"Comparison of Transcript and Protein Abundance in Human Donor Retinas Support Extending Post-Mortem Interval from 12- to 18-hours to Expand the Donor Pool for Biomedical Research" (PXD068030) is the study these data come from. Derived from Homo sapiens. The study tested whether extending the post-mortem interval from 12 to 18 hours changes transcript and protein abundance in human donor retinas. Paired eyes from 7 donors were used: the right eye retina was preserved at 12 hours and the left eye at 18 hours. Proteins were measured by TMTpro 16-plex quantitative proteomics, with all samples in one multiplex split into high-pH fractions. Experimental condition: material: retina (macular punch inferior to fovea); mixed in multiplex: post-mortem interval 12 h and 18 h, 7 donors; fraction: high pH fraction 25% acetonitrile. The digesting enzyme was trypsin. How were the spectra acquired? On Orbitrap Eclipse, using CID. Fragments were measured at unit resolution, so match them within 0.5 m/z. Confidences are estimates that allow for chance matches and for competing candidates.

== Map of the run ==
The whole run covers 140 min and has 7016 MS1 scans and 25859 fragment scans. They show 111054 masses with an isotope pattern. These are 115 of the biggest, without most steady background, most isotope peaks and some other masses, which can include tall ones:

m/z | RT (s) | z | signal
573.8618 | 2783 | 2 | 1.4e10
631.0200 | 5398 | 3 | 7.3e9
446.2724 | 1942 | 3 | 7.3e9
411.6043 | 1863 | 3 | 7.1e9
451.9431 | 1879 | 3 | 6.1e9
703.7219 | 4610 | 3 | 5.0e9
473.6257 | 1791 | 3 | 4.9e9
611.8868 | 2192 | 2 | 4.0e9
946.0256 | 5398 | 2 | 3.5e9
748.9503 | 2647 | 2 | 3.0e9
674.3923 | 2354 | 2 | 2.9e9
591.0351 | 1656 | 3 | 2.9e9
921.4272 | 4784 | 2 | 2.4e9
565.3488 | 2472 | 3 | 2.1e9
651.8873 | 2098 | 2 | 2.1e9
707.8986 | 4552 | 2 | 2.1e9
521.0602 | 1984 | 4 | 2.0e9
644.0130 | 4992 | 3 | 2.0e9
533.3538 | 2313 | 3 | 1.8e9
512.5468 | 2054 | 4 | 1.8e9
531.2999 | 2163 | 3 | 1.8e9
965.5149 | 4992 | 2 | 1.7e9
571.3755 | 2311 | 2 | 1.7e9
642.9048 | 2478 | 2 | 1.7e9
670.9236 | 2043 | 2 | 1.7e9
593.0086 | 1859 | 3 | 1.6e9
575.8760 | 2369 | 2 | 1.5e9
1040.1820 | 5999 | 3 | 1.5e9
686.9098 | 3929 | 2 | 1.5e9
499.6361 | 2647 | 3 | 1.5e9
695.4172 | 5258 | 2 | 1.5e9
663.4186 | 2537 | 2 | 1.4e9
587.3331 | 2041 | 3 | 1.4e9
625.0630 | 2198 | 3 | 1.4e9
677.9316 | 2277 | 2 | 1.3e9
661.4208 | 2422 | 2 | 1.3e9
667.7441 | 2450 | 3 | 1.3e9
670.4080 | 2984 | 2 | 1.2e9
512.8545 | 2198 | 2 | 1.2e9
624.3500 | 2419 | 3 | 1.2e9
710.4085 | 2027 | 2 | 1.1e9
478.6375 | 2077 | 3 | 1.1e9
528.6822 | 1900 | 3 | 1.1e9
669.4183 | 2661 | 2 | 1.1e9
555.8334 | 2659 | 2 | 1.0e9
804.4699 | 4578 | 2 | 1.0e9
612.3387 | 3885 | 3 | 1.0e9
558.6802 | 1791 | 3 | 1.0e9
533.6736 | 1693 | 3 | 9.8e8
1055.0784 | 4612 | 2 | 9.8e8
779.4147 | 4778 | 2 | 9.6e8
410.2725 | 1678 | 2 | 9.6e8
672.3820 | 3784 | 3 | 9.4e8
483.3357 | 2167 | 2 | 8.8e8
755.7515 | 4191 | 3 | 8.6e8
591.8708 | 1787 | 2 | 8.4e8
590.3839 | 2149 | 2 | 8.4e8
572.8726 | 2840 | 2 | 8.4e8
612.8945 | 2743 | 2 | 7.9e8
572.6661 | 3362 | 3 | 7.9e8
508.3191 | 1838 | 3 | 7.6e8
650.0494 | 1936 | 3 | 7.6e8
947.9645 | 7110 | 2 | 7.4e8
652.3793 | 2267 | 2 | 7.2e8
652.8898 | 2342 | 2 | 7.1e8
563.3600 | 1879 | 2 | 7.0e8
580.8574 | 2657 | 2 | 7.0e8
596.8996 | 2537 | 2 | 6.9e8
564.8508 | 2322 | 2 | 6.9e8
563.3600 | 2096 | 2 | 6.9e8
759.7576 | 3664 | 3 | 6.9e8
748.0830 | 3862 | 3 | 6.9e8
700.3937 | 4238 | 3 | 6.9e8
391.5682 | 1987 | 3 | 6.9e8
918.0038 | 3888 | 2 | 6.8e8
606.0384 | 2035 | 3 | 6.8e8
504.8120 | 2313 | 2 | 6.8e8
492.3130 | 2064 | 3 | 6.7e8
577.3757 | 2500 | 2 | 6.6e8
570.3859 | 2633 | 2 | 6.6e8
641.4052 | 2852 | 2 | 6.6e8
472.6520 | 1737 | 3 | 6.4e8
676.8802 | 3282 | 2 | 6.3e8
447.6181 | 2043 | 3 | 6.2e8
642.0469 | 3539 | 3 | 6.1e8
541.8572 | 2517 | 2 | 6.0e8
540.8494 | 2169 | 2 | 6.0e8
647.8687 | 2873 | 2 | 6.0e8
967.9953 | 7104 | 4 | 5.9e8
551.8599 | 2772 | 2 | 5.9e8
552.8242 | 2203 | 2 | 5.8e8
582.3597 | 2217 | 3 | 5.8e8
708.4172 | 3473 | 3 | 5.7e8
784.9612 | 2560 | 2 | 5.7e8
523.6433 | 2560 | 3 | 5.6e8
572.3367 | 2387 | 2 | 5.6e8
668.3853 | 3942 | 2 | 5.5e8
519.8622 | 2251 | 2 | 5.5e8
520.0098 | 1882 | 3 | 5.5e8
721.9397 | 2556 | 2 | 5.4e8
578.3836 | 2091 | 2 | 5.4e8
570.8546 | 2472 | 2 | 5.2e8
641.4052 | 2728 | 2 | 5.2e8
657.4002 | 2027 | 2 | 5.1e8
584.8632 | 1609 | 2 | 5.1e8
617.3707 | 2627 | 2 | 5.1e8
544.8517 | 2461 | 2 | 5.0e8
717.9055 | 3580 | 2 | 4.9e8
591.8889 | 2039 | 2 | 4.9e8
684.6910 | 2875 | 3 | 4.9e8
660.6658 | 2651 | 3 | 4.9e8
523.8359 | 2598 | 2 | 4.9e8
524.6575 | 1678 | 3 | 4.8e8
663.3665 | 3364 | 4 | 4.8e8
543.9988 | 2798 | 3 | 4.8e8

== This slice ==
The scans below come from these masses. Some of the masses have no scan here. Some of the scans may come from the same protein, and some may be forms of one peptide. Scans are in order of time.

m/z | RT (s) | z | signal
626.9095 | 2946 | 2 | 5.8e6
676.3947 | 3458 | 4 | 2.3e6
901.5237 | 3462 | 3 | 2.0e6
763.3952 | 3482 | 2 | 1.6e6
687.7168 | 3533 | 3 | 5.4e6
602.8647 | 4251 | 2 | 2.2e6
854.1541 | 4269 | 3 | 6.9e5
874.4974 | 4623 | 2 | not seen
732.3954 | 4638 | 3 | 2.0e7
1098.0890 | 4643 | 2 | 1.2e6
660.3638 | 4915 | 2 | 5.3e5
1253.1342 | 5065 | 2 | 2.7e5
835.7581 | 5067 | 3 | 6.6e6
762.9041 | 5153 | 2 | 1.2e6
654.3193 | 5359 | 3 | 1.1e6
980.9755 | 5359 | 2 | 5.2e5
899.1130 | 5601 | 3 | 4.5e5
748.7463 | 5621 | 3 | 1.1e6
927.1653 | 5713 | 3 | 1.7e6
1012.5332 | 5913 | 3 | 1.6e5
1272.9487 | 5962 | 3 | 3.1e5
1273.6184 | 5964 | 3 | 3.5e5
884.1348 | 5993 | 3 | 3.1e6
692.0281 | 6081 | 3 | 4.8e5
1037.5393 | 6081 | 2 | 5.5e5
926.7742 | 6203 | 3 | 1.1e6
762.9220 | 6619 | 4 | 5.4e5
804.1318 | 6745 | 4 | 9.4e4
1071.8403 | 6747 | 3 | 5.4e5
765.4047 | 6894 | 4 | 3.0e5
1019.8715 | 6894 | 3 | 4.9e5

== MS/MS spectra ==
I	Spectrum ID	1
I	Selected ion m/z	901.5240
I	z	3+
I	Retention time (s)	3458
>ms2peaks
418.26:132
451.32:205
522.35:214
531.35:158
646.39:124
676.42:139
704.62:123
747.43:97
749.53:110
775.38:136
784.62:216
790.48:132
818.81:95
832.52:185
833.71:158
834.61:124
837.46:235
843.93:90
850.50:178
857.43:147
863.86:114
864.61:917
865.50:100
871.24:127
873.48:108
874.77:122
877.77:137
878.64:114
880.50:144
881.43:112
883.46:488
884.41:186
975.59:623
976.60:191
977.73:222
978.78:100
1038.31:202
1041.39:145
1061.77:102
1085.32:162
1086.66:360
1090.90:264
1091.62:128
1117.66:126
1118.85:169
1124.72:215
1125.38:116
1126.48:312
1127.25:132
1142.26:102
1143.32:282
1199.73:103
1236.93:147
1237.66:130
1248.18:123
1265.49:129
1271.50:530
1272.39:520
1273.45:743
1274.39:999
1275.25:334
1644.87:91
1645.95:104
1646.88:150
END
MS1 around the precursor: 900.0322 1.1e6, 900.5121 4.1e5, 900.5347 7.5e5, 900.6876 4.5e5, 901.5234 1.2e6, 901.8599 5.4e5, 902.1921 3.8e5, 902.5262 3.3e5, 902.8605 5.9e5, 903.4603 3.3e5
Putative peptide: [TMTpro]-LISETTSVC[Carbamidomethyl]K[TMTpro]PEQVAK[TMTpro], confident
Explained peaks:
ion	m/z
b1	418.26
y1	451.32
y2	522.35
b2	531.35
y7^2	704.62
b4	747.43
y4	749.53
y8^2	784.62
b10^2	864.61
y10^2	877.77
y6	975.59
y6 13C	976.60
b12^2	977.73
y14^2	1086.66
b15-H2O^2 or b8-H2O	1117.66
b15^2	1126.48
y15^2	1143.32

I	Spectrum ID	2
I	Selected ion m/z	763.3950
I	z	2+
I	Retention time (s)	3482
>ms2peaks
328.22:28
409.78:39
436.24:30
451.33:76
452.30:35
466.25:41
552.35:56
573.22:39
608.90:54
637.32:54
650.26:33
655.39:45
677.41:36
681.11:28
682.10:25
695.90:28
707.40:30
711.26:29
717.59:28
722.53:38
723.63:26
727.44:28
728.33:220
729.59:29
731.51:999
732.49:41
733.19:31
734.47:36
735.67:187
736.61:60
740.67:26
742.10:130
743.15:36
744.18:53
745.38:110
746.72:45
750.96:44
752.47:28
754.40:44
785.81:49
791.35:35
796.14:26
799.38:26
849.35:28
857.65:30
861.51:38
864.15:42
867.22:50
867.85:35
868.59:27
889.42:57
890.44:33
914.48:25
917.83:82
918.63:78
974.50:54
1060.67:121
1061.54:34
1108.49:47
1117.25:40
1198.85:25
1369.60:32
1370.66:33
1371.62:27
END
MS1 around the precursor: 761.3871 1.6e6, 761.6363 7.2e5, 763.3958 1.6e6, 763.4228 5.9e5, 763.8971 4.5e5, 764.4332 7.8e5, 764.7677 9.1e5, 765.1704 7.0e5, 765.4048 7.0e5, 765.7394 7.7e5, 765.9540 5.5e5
Putative peptide: no peptide assigned

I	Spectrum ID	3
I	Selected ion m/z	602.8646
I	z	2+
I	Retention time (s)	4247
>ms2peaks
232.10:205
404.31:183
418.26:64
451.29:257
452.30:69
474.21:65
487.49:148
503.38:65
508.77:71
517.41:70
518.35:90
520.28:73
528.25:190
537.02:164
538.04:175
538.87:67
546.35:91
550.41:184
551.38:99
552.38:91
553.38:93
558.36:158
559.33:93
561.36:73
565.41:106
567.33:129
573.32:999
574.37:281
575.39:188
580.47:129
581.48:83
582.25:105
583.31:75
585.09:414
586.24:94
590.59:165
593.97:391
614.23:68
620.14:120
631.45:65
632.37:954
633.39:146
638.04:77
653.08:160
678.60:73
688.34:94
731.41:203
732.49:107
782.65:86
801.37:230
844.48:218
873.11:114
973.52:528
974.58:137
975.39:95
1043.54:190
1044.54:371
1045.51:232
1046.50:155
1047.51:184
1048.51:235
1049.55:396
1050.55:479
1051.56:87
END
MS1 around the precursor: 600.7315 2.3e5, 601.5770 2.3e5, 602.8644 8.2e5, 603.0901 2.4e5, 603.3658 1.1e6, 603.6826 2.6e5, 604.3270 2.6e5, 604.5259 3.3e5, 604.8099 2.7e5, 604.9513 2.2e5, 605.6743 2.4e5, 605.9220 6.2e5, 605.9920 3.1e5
Putative peptide: [TMTpro]-VLDVLEGR, confident
Explained peaks:
ion	m/z
y2	232.10
b1	404.31
y4	474.21
b2	517.41
y5	573.32
y5 13C	574.37
precursor-H2O^2	593.97
b3-H2O	614.23
b3	632.37
b3 13C	633.39
y6	688.34
b4	731.41
b4 13C	732.49
y7	801.37
b5	844.48
b6	973.52
b6 13C	974.58

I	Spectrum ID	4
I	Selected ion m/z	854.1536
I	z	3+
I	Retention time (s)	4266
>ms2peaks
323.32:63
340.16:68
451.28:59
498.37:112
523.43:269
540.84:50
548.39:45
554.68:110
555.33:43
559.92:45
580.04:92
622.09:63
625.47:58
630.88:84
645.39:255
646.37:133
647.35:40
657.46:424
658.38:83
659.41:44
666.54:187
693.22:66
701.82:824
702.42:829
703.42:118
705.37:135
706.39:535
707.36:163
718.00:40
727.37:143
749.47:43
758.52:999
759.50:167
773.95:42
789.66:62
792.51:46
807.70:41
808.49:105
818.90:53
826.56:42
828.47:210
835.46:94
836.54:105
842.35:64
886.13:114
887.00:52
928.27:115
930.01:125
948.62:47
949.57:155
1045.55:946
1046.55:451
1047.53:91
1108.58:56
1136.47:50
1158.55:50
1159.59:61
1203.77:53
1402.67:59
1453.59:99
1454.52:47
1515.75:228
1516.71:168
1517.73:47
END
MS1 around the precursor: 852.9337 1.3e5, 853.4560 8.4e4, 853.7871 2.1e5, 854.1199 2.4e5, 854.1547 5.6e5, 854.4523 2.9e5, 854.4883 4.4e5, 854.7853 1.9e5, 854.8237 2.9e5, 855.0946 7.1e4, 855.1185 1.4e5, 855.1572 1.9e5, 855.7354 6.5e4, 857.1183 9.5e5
Putative peptide: [TMTpro]-EVGELQAQTAALPLEPASK[TMTpro], probable
Explained peaks:
ion	m/z
y1	451.28
y7^2	523.43
y8^2	580.04
b9^2	630.88
b10-H2O^2	657.46
b10^2	666.54
b11^2 or y11^2	701.82
y4	706.39
y4 13C	707.36
b12-H2O^2	749.47
b12^2	758.52
y5	835.46
b15^2	928.27
y6	948.62
y7	1045.55
y7 13C	1046.55
y8	1158.55
b8	1159.59
b11	1402.67
b12	1515.75
b12 13C	1516.71

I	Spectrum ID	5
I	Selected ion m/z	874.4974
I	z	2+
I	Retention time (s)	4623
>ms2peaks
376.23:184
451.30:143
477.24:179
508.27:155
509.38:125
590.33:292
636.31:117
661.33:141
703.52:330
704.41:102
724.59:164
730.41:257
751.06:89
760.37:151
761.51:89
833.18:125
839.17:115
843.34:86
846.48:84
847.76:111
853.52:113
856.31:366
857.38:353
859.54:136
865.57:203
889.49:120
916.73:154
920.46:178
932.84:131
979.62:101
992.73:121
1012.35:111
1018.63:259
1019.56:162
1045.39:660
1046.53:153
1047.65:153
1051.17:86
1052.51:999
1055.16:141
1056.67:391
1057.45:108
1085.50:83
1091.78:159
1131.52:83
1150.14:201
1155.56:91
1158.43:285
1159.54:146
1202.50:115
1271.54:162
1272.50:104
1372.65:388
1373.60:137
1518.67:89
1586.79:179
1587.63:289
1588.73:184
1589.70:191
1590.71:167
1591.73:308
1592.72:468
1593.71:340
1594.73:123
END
Putative peptide: [TMTpro]-ATLLGEELASAAAAR, confident
Explained peaks:
ion	m/z
b1	376.23
b2	477.24
b3	590.33
y13^2	636.31
b4	703.52
b4 13C	704.41
y8	730.41
b5	760.37
b5 13C	761.51
y9	859.54
precursor-H2O^2	865.57
b6	889.49
b7	1018.63
b7 13C	1019.56
y11	1045.39
y11 13C	1046.53
b8	1131.52
y12	1158.43
y12 13C	1159.54
b9	1202.50
y13 or b10-H2O	1271.54
y14	1372.65
y14 13C	1373.60

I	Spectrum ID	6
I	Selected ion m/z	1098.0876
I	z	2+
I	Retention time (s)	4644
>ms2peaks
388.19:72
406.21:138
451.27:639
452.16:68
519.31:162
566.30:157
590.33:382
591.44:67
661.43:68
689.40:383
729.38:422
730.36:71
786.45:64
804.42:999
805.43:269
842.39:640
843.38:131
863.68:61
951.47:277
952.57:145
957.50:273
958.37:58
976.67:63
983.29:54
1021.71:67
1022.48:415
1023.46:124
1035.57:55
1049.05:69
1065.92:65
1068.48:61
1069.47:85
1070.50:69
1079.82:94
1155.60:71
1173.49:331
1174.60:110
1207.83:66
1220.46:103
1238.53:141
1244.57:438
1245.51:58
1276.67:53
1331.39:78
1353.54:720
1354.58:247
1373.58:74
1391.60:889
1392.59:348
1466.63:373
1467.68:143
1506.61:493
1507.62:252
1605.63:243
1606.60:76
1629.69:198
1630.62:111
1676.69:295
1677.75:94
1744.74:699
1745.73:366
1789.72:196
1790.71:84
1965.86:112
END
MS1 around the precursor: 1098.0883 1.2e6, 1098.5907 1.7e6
Putative peptide: [TMTpro]-TIAVDFASEDIYDK[TMTpro], confident
Explained peaks:
ion	m/z
b1	406.21
y1	451.27
y1 13C	452.16
b2	519.31
y2	566.30
b3	590.33
b3 13C	591.44
a4	661.43
b4	689.40
y3	729.38
y3 13C	730.36
b5-H2O	786.45
b5	804.42
b5 13C	805.43
y4	842.39
y4 13C	843.38
b6	951.47
b6 13C	952.57
y5	957.50
y5 13C	958.37
b7	1022.48
b7 13C	1023.46
y6-H2O	1068.48
y6-NH3	1069.47
y6-NH3 13C	1070.50
y7-H2O	1155.60
y7	1173.49
y7 13C	1174.60
b9-H2O	1220.46
b9	1238.53
y8	1244.57
y8 13C	1245.51
b10	1353.54
b10 13C	1354.58
y9-H2O	1373.58
y9	1391.60
y9 13C	1392.59
b11	1466.63
b11 13C	1467.68
y10	1506.61
y10 13C	1507.62
y11	1605.63
y11 13C	1606.60
b12	1629.69
b12 13C	1630.62
y12	1676.69
y12 13C	1677.75
b13	1744.74
b13 13C	1745.73
y13	1789.72
y13 13C	1790.71

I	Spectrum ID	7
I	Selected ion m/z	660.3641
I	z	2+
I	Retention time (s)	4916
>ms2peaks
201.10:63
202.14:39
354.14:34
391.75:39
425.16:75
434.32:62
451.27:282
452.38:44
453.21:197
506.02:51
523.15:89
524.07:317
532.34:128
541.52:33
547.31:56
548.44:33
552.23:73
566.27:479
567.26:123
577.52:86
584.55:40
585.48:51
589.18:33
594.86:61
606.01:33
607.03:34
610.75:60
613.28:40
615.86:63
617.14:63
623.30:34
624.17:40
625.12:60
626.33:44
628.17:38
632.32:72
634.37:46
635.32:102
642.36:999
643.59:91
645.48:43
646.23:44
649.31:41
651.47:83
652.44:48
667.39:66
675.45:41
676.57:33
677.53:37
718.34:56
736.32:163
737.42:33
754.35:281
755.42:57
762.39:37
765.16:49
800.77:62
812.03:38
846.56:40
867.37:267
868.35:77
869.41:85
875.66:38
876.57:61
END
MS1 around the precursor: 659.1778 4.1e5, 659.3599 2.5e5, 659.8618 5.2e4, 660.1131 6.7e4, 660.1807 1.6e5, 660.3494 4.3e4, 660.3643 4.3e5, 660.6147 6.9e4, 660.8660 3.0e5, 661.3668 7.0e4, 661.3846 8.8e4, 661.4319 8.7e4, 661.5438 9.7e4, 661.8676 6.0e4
Putative peptide: no confident match

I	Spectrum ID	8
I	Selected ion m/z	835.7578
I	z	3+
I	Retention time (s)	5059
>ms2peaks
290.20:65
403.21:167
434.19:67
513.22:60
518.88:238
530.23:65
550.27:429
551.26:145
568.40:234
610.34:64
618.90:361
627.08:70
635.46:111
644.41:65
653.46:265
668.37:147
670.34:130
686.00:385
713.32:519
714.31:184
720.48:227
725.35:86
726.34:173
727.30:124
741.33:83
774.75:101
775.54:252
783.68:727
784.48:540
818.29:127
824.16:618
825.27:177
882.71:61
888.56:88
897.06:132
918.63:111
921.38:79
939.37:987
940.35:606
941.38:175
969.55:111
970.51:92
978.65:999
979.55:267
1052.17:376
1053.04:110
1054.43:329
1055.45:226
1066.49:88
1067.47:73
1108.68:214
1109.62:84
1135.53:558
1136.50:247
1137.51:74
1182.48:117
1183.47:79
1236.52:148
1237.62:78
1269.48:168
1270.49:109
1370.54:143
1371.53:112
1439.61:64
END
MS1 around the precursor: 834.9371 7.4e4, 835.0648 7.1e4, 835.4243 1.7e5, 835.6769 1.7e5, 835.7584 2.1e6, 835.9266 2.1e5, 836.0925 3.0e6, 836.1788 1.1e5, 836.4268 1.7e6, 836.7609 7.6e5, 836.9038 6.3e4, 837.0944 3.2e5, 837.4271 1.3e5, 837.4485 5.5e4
Putative peptide: [TMTpro]-ESFGVDPVTSQNVQYFLDR, confident
Explained peaks:
ion	m/z
y2	290.20
y3	403.21
b1	434.19
y4	550.27
y4 13C	551.26
b8^2	568.40
b9^2	618.90
y10^2	635.46
b10-H2O^2	653.46
b3	668.37
y11^2	686.00
y5	713.32
y5 13C	714.31
b4	725.35
b11^2 or y12-H2O^2	726.34
y13^2 or b12^2	783.68
b14^2	897.06
b6-H2O	921.38
b6	939.37
y7	940.35
y7 13C	941.38
b15-H2O^2	969.55
b15^2	978.65
b16^2	1052.17
y8	1054.43
y8 13C	1055.45
b17^2	1108.68
b8	1135.53
b8 13C	1136.50
y9	1182.48
y9 13C	1183.47
b9	1236.52
b9 13C	1237.62
y10	1269.48
y10 13C	1270.49
y11	1370.54
y11 13C	1371.53

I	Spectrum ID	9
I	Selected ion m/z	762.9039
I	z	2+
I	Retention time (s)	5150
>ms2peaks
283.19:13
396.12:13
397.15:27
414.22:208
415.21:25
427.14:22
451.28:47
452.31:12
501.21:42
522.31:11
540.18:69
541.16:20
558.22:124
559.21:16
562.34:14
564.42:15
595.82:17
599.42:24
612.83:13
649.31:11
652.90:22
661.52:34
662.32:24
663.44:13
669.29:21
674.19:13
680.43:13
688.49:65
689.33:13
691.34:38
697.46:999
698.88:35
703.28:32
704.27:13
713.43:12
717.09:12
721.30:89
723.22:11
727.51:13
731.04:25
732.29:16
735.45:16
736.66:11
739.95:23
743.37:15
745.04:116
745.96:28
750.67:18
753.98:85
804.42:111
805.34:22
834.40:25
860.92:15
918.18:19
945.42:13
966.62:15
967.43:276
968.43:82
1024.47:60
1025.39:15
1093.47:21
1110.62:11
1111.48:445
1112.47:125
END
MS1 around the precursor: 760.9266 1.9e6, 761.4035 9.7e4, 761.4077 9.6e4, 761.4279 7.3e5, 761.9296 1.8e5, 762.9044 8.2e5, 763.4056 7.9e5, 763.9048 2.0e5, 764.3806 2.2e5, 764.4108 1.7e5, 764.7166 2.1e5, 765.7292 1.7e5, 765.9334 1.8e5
Putative peptide: [TMTpro]-AWELYGSPNAL, confident
Explained peaks:
ion	m/z
y4-NH3	397.15
y4	414.22
y4 13C	415.21
y5	501.21
y6-H2O	540.18
y6-H2O 13C	541.16
y6	558.22
y6 13C	559.21
b3	691.34
y7-H2O	703.28
y7	721.30
precursor-H2O^2	753.98
b4	804.42
b4 13C	805.34
y8	834.40
b5	967.43
b5 13C	968.43
b6	1024.47
b6 13C	1025.39
b7-H2O	1093.47
b7	1111.48
b7 13C	1112.47

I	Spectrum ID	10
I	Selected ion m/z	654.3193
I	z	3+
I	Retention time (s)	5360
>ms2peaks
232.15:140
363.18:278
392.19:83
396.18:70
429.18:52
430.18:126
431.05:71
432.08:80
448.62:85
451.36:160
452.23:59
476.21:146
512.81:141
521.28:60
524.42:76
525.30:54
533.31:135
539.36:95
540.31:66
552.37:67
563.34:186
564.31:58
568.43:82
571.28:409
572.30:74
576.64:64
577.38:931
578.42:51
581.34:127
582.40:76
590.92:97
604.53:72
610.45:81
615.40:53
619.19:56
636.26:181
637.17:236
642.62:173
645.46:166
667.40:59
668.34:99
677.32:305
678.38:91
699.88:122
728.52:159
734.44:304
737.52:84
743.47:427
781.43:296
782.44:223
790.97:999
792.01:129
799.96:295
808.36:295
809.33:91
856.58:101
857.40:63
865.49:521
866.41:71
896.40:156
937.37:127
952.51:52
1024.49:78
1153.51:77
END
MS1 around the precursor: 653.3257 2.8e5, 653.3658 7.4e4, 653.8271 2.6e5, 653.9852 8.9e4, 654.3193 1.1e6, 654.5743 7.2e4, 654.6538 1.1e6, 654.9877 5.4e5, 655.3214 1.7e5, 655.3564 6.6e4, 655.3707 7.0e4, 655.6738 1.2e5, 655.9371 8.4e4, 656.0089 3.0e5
Putative peptide: [TMTpro]-FESLDQEMNSLMGR, confident
Explained peaks:
ion	m/z
y2	232.15
y3	363.18
y4	476.21
y9-H2O^2	524.42
y9^2	533.31
y5 or b2-H2O	563.34
b7-H2O^2	568.43
b7^2	577.38
b2	581.34
y10^2	590.92
b3	668.34
y6	677.32
y6 13C	678.38
b9^2	699.88
b10-H2O^2	734.44
b10^2	743.47
b4	781.43
b11-H2O^2	790.97
b11^2	799.96
y7	808.36
y7 13C	809.33
b12-H2O^2	856.58
b12^2	865.49
b5	896.40
y8	937.37
b6	1024.49
b7	1153.51

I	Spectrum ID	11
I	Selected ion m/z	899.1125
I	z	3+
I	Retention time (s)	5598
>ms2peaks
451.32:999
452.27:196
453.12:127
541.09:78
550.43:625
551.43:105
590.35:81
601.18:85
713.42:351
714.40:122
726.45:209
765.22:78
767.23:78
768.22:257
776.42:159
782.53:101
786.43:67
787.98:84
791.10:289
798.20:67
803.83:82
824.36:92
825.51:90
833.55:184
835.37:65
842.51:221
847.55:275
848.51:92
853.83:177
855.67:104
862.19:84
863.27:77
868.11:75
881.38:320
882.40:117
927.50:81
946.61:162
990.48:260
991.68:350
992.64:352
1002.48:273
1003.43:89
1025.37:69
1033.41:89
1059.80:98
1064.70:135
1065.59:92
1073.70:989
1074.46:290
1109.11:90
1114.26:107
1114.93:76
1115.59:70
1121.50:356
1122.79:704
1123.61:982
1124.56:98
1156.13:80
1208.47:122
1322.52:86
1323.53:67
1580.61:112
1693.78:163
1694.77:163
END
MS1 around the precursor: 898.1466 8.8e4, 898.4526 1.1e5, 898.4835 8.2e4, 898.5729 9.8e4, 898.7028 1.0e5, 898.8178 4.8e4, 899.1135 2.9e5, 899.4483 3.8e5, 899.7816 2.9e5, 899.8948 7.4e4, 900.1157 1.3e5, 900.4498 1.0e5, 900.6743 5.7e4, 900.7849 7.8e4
Putative peptide: [TMTpro]-DGIWDVMSNEELC[Carbamidomethyl]EYVK[TMTpro], confident
Explained peaks:
ion	m/z
y1	451.32
y1 13C	452.27
y2	550.43
y2 13C	551.43
b3	590.35
y3	713.42
y3 13C	714.40
b10^2	726.45
b4	776.42
y10^2	787.98
b11^2	791.10
y4-H2O	824.36
y4	842.51
b12^2	847.55
y11^2	853.83
b13^2	927.50
b6	990.48
b14^2	991.68
y5	1002.48
y5 13C	1003.43
b15^2	1073.70
y6	1115.59
b7	1121.50
b16^2	1122.79
b8	1208.47
b9	1322.52
b9 13C	1323.53
b11	1580.61
b12	1693.78
b12 13C	1694.77

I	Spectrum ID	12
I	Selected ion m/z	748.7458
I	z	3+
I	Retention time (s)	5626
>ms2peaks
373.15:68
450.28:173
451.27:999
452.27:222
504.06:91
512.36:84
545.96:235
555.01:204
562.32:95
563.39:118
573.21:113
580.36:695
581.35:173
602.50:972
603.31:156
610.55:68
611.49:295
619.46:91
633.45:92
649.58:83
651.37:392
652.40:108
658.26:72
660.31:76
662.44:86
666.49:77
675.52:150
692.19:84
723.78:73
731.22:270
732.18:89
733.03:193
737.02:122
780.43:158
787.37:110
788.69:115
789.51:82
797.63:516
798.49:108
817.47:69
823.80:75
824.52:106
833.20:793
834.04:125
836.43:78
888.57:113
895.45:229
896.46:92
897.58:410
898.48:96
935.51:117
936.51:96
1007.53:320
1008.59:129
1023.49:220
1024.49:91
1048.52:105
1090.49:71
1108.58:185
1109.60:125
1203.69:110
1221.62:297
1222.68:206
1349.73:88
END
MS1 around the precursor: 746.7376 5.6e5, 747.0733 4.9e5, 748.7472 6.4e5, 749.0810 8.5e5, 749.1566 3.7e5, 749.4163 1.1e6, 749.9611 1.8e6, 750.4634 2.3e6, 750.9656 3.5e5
Putative peptide: [TMTpro]-ILEEFATLQDEAEK[TMTpro], confident
Explained peaks:
ion	m/z
y1	451.27
y1 13C	452.27
y6^2	512.36
b7-H2O^2	545.96
b7^2	555.01
y2-H2O	562.32
y2	580.36
y2 13C	581.35
b8-H2O^2	602.50
y8-H2O^2	610.55
b8^2	611.49
y8^2	619.46
y3	651.37
y3 13C	652.40
b3	660.31
b9-H2O^2	666.49
b9^2	675.52
b10-H2O^2	723.78
b10^2	733.03
y4	780.43
b11^2	797.63
b12-H2O^2	823.80
b12^2	833.20
b13-H2O^2	888.57
y5	895.45
y5 13C	896.46
b13^2	897.58
b6	1007.53
b6 13C	1008.59
y6	1023.49
y6 13C	1024.49
b7-H2O	1090.49
b7	1108.58
b7 13C	1109.60
b8-H2O	1203.69
b8	1221.62
b8 13C	1222.68
b9	1349.73

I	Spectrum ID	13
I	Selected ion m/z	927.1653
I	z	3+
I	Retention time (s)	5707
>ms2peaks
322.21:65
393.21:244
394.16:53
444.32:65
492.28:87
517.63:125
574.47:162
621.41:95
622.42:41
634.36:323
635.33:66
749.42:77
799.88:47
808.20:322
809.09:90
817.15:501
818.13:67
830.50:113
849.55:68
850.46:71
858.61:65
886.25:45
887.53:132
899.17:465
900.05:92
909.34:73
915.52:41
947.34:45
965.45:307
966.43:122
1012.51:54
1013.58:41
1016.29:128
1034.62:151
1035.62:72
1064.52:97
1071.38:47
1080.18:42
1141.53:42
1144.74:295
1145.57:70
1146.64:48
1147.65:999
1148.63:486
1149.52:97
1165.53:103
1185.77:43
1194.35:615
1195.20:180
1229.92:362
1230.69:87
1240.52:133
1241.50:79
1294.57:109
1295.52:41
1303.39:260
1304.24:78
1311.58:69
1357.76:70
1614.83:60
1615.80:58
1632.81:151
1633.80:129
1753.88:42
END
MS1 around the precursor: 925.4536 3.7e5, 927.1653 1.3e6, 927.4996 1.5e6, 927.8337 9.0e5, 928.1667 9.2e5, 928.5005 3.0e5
Putative peptide: [TMTpro]-DTLPVGFIPIQETVDTQEVAFR, confident
Explained peaks:
ion	m/z
y2	322.21
y3	393.21
y3 13C	394.16
y4	492.28
b8^2 or y10-H2O^2	574.47
y5	621.41
y5 13C	622.42
b3	634.36
b3 13C	635.33
y6	749.42
b12^2	808.20
y14^2	817.15
b5	830.50
b13-H2O^2	849.55
y7	850.46
b13^2	858.61
b6	887.53
b14-H2O^2	899.17
y8	965.45
y8 13C	966.43
b16^2 or y18-H2O^2	1016.29
b7	1034.62
b7 13C	1035.62
y9	1064.52
b17^2	1080.18
b18^2	1144.74
b8	1147.65
b8 13C	1148.63
y10	1165.53
b19^2	1194.35
b20^2	1229.92
y11	1294.57
y11 13C	1295.52
b21^2	1303.39
b10	1357.76
y14	1632.81
y14 13C	1633.80

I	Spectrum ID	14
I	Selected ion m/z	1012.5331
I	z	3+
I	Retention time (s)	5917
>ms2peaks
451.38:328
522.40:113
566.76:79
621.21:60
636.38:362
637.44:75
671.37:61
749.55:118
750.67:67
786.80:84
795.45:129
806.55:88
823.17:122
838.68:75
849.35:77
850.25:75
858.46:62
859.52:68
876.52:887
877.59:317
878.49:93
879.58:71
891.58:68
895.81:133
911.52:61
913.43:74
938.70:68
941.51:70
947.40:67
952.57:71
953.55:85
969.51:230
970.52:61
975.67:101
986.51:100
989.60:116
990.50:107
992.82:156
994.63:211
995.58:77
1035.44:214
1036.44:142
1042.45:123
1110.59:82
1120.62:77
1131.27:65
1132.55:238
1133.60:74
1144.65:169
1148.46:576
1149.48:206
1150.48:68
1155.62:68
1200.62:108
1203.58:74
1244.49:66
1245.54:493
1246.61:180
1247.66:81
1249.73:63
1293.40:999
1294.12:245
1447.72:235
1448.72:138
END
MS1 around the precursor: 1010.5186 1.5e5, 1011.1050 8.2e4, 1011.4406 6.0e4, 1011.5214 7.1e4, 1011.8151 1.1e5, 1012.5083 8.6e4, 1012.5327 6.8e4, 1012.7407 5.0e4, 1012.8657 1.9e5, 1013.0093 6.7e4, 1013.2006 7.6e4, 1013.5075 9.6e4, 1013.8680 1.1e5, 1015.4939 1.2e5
Putative peptide: [TMTpro]-LC[Carbamidomethyl]DLYYIN[Deamidated]SPELELEELNAK[TMTpro], likely
Explained peaks:
ion	m/z
y1	451.38
y2	522.40
y3	636.38
y3 13C	637.44
y4	749.55
y4 13C	750.67
b4	806.55
y12^2	838.68
y5	878.49
y13^2	895.81
a5	941.51
y14^2	952.57
b5	969.51
b5 13C	970.52
y6-H2O	989.60
y7	1120.62
b6	1132.55
b6 13C	1133.60
b17^2	1200.62
b7	1245.54
b7 13C	1246.61
y8	1249.73
b19^2	1293.40
b9	1447.72
b9 13C	1448.72

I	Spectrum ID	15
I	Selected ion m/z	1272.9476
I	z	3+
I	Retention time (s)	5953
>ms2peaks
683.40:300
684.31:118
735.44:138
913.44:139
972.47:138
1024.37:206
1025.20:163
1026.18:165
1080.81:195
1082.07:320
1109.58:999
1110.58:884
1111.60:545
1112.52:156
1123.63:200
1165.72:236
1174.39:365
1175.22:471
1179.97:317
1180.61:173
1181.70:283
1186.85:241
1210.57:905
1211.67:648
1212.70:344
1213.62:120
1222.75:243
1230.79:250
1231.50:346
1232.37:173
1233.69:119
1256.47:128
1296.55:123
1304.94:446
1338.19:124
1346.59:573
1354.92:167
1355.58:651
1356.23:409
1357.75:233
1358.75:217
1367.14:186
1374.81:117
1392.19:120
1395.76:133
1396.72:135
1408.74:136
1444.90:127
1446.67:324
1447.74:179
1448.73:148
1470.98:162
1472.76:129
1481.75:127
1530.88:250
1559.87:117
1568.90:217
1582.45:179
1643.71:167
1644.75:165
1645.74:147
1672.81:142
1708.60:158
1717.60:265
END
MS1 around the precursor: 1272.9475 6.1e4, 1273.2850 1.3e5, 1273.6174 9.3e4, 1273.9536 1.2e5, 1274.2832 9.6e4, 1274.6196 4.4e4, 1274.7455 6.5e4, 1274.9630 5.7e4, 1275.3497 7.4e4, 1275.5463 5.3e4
Putative peptide: [TMTpro]-LTYSQETC[Carbamidomethyl]ENLQEM[Oxidation]LGELFTPVETPEAPNR, probable
Explained peaks:
ion	m/z
y6	683.40
y6 13C	684.31
y8	913.44
y10	1109.58
y10 13C	1110.58
b17^2	1174.39
y11	1210.57
y11 13C	1211.67
b18^2	1230.79
b20^2	1354.92
y12	1357.75
y12 13C	1358.75
b10	1530.88
b11	1643.71
b11 13C	1644.75

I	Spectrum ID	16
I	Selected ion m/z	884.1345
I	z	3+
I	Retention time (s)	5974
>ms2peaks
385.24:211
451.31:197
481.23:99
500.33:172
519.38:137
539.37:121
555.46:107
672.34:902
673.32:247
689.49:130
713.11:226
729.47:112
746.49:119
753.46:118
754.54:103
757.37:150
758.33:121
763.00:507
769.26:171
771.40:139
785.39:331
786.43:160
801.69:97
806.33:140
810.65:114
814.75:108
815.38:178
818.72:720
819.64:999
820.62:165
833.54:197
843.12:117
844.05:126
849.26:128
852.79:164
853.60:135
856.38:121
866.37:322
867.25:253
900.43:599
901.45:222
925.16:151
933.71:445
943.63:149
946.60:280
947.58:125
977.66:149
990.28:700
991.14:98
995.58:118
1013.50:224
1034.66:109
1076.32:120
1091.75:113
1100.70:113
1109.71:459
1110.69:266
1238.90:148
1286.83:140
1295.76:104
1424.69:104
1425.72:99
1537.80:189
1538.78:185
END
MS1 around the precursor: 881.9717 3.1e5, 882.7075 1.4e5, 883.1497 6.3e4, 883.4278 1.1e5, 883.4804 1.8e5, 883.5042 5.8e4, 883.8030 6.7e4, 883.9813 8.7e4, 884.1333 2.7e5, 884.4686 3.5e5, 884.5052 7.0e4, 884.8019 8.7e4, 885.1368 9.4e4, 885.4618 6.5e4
Putative peptide: [TMTpro]-TLGLGSLYGENDLLDLDGDPLR, confident
Explained peaks:
ion	m/z
y3	385.24
y4	500.33
b2	519.38
y6	672.34
y6 13C	673.32
b4	689.49
b5	746.49
b12^2	763.00
y14^2	771.40
y7	785.39
y7 13C	786.43
b13-H2O^2	810.65
b13^2	819.64
b6	833.54
y15-H2O^2	844.05
y15^2	852.79
y8	900.43
y8 13C	901.45
b15^2	933.71
b7	946.60
b7 13C	947.58
b16^2	990.28
y9	1013.50
b18^2	1076.32
b8	1109.71
b8 13C	1110.69
b21^2	1238.90
b10	1295.76

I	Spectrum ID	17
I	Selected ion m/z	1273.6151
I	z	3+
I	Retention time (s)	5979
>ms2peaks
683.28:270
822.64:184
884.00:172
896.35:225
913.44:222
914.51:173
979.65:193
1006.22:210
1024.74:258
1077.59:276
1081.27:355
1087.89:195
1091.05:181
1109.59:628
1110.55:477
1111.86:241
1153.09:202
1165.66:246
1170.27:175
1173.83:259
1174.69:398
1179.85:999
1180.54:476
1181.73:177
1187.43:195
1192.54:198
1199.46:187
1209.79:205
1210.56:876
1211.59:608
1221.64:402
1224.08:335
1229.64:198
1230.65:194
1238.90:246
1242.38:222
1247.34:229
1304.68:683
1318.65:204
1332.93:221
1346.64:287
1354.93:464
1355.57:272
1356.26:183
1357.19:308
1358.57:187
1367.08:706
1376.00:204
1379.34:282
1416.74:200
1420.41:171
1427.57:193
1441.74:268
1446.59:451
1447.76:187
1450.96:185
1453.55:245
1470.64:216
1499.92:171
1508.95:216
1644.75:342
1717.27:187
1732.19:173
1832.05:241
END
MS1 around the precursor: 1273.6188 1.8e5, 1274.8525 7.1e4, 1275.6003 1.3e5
Putative peptide: [TMTpro]-LTYSQETC[Carbamidomethyl]ENLQEM[Oxidation]LGELFTPVETPEAPNR picked at isotope +2, possible; else [TMTpro]-LTYSQETC[Carbamidomethyl]EN[Deamidated]LQEM[Oxidation]LGELFTPVETPEAPNR picked at isotope +1, unlikely
A deamidated peptide is hard to tell from a heavier isotope of the unmodified one.
Explained peaks under the best match:
ion	m/z
y6	683.28
y8-NH3	896.35
y8	913.44
b15^2	1081.27
y19^2	1087.89
y10 or b16^2	1109.59
y11	1210.56
y11 13C	1211.59
b18-H2O^2	1221.64
b20^2	1354.93
b9	1416.74
y13	1470.64

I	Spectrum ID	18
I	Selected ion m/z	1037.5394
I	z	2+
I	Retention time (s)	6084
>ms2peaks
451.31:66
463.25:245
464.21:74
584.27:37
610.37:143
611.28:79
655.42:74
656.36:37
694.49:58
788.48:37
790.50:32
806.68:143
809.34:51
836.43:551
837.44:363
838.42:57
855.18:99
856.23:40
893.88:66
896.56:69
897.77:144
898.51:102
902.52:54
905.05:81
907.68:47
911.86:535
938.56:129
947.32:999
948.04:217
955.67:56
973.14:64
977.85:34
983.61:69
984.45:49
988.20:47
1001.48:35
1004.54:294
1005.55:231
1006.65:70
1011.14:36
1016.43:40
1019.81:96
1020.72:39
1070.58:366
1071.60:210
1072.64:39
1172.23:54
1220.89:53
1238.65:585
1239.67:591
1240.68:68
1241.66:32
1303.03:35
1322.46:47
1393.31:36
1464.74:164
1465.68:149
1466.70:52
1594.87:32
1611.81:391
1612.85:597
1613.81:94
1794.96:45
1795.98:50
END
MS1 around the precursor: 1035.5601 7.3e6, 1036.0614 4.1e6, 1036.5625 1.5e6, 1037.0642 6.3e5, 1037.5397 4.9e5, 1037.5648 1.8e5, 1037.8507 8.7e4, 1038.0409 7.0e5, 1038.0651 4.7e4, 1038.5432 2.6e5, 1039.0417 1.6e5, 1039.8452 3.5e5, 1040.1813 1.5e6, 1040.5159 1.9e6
Putative peptide: [TMTpro]-YILSDSSPAPEFPLAY, confident
Explained peaks:
ion	m/z
y4	463.25
y4 13C	464.21
y5	610.37
b3	694.49
y7	836.43
y7 13C	837.44
b5	896.56
a6	955.67
b6	983.61
b6 13C	984.45
y9	1004.54
y9 13C	1005.55
b7	1070.58
b7 13C	1071.60
b9	1238.65
b11	1464.74
b11 13C	1465.68
b12	1611.81

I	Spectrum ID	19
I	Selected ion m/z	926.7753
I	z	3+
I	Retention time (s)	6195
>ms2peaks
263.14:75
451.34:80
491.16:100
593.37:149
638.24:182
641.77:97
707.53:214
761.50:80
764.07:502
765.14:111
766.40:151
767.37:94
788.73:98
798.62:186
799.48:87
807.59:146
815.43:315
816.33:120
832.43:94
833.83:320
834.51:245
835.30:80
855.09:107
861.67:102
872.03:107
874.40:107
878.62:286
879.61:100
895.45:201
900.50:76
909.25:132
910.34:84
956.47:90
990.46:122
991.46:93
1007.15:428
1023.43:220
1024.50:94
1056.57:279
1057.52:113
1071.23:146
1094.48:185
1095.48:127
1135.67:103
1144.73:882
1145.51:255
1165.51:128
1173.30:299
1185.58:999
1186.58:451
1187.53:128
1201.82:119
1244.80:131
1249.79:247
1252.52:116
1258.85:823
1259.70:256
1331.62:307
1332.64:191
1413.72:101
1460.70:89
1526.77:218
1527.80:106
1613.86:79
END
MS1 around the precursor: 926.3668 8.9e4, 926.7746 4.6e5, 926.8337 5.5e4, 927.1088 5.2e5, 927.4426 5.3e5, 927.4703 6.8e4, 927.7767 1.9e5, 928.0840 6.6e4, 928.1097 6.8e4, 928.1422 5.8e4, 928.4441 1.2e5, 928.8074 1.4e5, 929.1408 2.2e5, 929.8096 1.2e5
Putative peptide: [TMTpro]-MYTDIQEPMLSAAQEQFGGNPF, confident
Explained peaks:
ion	m/z
y2	263.14
y5	491.16
y6	638.24
b9^2	707.53
b10^2	764.07
y7	766.40
y7 13C	767.37
b11-H2O^2	798.62
b11^2	807.59
b4	815.43
b4 13C	816.33
b12-H2O^2	833.83
b13^2	878.62
y8	895.45
a5	900.50
b15^2	1007.15
y9	1023.43
y9 13C	1024.50
b6	1056.57
b6 13C	1057.52
b16^2	1071.23
y10	1094.48
y10 13C	1095.48
b17-H2O^2	1135.67
b17^2	1144.73
y11	1165.51
b18^2	1173.30
b7	1185.58
b7 13C	1186.58
b19^2	1201.82
b20-H2O^2	1249.79
y12	1252.52
b20^2	1258.85
b9	1413.72
b10	1526.77
b10 13C	1527.80
b11	1613.86

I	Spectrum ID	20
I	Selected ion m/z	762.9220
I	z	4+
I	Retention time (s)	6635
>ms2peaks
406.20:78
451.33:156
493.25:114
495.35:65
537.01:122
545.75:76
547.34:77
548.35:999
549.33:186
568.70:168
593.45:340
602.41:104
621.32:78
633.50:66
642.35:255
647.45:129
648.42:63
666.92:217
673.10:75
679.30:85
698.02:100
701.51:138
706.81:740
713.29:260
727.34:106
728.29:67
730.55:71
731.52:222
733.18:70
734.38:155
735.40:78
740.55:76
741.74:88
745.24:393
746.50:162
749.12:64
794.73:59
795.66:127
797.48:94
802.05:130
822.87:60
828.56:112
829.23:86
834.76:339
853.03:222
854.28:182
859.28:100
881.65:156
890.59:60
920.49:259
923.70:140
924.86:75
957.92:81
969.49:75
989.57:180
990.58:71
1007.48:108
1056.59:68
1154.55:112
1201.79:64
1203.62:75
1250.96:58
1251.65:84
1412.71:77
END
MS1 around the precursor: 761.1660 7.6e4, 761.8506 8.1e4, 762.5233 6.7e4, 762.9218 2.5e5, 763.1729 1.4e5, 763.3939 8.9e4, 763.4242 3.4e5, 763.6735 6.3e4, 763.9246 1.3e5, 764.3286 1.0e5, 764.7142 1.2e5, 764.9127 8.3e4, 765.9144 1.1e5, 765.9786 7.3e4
Putative peptide: [TMTpro]-PMDELVTLEEADGGSDILLVVPK[TMTpro], confident
Explained peaks:
ion	m/z
y1	451.33
y2	548.35
y2 13C	549.33
b8^2	602.41
y3	647.45
b9^2	666.92
y10^2	673.10
y11^2	701.51
b10^2	731.52
y4	746.50
y13^2	794.73
b13^2	853.03
y14^2	859.28
b14^2	881.65
b5	890.59
y15^2	923.70
b6	989.57
b6 13C	990.58
b8	1203.62
b21^2	1251.65

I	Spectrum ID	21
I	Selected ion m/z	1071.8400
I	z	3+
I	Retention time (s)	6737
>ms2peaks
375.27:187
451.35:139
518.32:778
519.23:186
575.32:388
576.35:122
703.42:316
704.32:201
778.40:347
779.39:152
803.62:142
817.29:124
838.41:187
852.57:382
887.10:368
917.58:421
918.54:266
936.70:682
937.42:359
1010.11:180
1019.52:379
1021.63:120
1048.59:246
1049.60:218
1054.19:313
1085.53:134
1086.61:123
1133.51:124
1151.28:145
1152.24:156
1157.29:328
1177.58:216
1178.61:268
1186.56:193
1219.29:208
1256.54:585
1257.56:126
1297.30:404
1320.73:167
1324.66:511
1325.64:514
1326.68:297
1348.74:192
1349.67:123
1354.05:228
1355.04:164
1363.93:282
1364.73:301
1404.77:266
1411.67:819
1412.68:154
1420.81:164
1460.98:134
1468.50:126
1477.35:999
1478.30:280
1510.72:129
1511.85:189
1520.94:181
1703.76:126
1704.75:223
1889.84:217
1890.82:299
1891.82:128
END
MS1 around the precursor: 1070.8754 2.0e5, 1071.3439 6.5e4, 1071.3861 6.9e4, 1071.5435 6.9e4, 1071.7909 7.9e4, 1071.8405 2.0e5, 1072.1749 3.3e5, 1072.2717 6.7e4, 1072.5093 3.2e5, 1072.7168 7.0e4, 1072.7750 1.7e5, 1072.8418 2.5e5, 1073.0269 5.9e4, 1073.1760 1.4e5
Putative peptide: [TMTpro]-NVPYSGYDC[Carbamidomethyl]DDLSVFEMDVQSLISR, probable
Explained peaks:
ion	m/z
y3	375.27
b2	518.32
b2 13C	519.23
y5	575.32
y5 13C	576.35
y6	703.42
b4	778.40
b4 13C	779.39
y14-H2O^2	803.62
b12^2	852.57
b13-H2O^2	887.10
y8	917.58
y8 13C	918.54
b14-H2O^2	936.70
b15-H2O^2	1010.11
y9	1048.59
b7	1085.53
y10	1177.58
b19^2	1256.54
y11	1324.66
y11 13C	1325.64
y23^2	1348.74
b21^2	1363.93
y13	1510.72
b12	1703.76
b14	1889.84
b14 13C	1890.82

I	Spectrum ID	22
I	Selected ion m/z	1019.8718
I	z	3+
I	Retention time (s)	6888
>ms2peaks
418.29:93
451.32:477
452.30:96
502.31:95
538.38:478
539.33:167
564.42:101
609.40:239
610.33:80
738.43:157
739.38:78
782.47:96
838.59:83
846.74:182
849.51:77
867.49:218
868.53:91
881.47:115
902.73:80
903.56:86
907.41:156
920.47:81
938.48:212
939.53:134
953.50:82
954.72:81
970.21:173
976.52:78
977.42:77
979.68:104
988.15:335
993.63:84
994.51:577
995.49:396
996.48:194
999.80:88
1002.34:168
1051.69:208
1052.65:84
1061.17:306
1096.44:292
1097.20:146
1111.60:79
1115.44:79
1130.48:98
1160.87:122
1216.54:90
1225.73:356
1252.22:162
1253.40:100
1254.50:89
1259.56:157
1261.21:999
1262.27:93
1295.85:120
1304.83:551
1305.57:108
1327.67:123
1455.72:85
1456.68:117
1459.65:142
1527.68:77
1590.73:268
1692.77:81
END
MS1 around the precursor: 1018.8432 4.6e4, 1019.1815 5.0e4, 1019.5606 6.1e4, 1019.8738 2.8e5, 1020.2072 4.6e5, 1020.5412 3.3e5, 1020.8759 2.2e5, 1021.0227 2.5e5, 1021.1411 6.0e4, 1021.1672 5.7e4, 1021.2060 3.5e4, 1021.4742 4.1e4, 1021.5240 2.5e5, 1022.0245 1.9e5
Putative peptide: [TMTpro]-LSSSDSIGPDVTDILSDIAEEASK[TMTpro], probable
Explained peaks:
ion	m/z
b1	418.29
y1	451.32
y1 13C	452.30
y2	538.38
y2 13C	539.33
a3	564.42
y3	609.40
y3 13C	610.33
y4	738.43
y4 13C	739.38
b14^2	846.74
y5-H2O	849.51
y5	867.49
y5 13C	868.53
b6	881.47
y6-H2O	920.47
y6	938.48
y6 13C	939.53
b7-H2O	976.52
b7	994.51
b7 13C	995.49
b20^2	1160.87

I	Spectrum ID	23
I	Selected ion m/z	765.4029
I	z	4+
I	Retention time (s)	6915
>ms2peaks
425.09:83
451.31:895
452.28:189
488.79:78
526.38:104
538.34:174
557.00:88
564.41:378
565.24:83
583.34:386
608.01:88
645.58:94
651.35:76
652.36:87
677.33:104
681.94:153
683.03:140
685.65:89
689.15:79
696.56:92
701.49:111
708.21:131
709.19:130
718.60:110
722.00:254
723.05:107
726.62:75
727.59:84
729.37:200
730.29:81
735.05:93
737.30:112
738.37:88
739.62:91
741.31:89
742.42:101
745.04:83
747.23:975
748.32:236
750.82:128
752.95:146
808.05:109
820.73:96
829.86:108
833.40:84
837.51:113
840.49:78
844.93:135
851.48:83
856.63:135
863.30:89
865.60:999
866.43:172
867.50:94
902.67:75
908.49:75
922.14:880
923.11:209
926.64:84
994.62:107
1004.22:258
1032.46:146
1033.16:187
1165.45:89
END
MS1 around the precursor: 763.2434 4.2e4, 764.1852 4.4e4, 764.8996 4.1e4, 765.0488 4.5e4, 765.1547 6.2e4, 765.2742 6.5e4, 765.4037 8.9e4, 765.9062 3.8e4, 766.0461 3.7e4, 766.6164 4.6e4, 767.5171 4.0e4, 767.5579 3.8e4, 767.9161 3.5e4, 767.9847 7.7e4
Putative peptide: [TMTpro]-LSSSDSIGPDVTDILSDIAEEASK[TMTpro] picked at isotope +1, possible
Explained peaks:
ion	m/z
y1	451.31
y1 13C	452.28
y2	538.34
a3	564.41
a4	651.35
b7	994.62
y16^2 or b17^2	1004.22
y17^2	1032.46

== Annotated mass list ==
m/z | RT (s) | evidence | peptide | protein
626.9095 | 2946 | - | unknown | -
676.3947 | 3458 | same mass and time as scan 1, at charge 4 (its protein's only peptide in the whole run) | [TMTpro]-LISETTSVC[Carbamidomethyl]K[TMTpro]PEQVAK[TMTpro] | KDSR (rests on one peptide)
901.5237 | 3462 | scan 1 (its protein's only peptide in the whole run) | [TMTpro]-LISETTSVC[Carbamidomethyl]K[TMTpro]PEQVAK[TMTpro] | KDSR (rests on one peptide)
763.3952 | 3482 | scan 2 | unknown | -
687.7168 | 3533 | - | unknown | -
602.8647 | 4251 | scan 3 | [TMTpro]-VLDVLEGR | VWA8 (or a close relative)
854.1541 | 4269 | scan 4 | [TMTpro]-EVGELQAQTAALPLEPASK[TMTpro] | SPTBN4
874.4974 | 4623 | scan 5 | [TMTpro]-ATLLGEELASAAAAR | CALCOCO1
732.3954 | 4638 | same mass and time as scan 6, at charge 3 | [TMTpro]-TIAVDFASEDIYDK[TMTpro] | HSD17B12
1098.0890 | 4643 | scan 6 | [TMTpro]-TIAVDFASEDIYDK[TMTpro] | HSD17B12
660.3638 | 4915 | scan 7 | unknown | -
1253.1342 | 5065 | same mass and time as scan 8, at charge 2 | [TMTpro]-ESFGVDPVTSQNVQYFLDR | PDK1
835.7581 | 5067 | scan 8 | [TMTpro]-ESFGVDPVTSQNVQYFLDR | PDK1
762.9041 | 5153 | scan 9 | [TMTpro]-AWELYGSPNAL | GSS
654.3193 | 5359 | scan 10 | [TMTpro]-FESLDQEMNSLMGR | SPTBN4
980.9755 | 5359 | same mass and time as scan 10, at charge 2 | [TMTpro]-FESLDQEMNSLMGR | SPTBN4
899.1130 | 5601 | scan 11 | [TMTpro]-DGIWDVMSNEELC[Carbamidomethyl]EYVK[TMTpro] | PPM1B
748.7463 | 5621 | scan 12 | [TMTpro]-ILEEFATLQDEAEK[TMTpro] | NAA35
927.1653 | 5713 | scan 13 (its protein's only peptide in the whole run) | [TMTpro]-DTLPVGFIPIQETVDTQEVAFR | MVB12B (rests on one peptide)
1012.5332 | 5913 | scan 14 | [TMTpro]-LC[Carbamidomethyl]DLYYIN[Deamidated]SPELELEELNAK[TMTpro] (uncertain) | PDK1, if the peptide is right
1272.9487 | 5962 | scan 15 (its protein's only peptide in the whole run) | [TMTpro]-LTYSQETC[Carbamidomethyl]ENLQEM[Oxidation]LGELFTPVETPEAPNR | STXBP5 (rests on one peptide)
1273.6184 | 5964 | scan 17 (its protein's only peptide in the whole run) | [TMTpro]-LTYSQETC[Carbamidomethyl]ENLQEM[Oxidation]LGELFTPVETPEAPNR picked at isotope +2 (uncertain) | STXBP5 (rests on one peptide)
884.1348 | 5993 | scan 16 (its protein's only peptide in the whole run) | [TMTpro]-TLGLGSLYGENDLLDLDGDPLR | ARHGEF11 (rests on one peptide)
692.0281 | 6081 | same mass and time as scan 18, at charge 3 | [TMTpro]-YILSDSSPAPEFPLAY | CPT2
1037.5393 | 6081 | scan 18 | [TMTpro]-YILSDSSPAPEFPLAY | CPT2
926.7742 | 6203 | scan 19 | [TMTpro]-MYTDIQEPMLSAAQEQFGGNPF | UBQLN1
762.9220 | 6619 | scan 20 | [TMTpro]-PMDELVTLEEADGGSDILLVVPK[TMTpro] | CALCOCO1
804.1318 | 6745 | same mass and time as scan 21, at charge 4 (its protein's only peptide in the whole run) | [TMTpro]-NVPYSGYDC[Carbamidomethyl]DDLSVFEMDVQSLISR | TUBGCP6 (rests on one peptide)
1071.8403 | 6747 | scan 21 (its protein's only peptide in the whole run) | [TMTpro]-NVPYSGYDC[Carbamidomethyl]DDLSVFEMDVQSLISR | TUBGCP6 (rests on one peptide)
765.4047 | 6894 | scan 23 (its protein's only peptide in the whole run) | [TMTpro]-LSSSDSIGPDVTDILSDIAEEASK[TMTpro] picked at isotope +1 (uncertain) | MED1, if the peptide is right (rests on one peptide)
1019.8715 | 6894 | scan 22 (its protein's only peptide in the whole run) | [TMTpro]-LSSSDSIGPDVTDILSDIAEEASK[TMTpro] | MED1 (rests on one peptide)

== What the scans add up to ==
- Scans 4 and 10: 2 peptides of Spectrin beta chain, non-erythrocytic 4 (SPTBN4, Q9H254). These scans cover residues 923-936 and 1465-1483 of its 2564 residues.
- Scans 5 and 20: 2 peptides of Calcium-binding and coiled-coil domain-containing protein 1 (CALCOCO1, Q9P1Z2). These scans cover residues 123-145 and 359-373 of its 691 residues.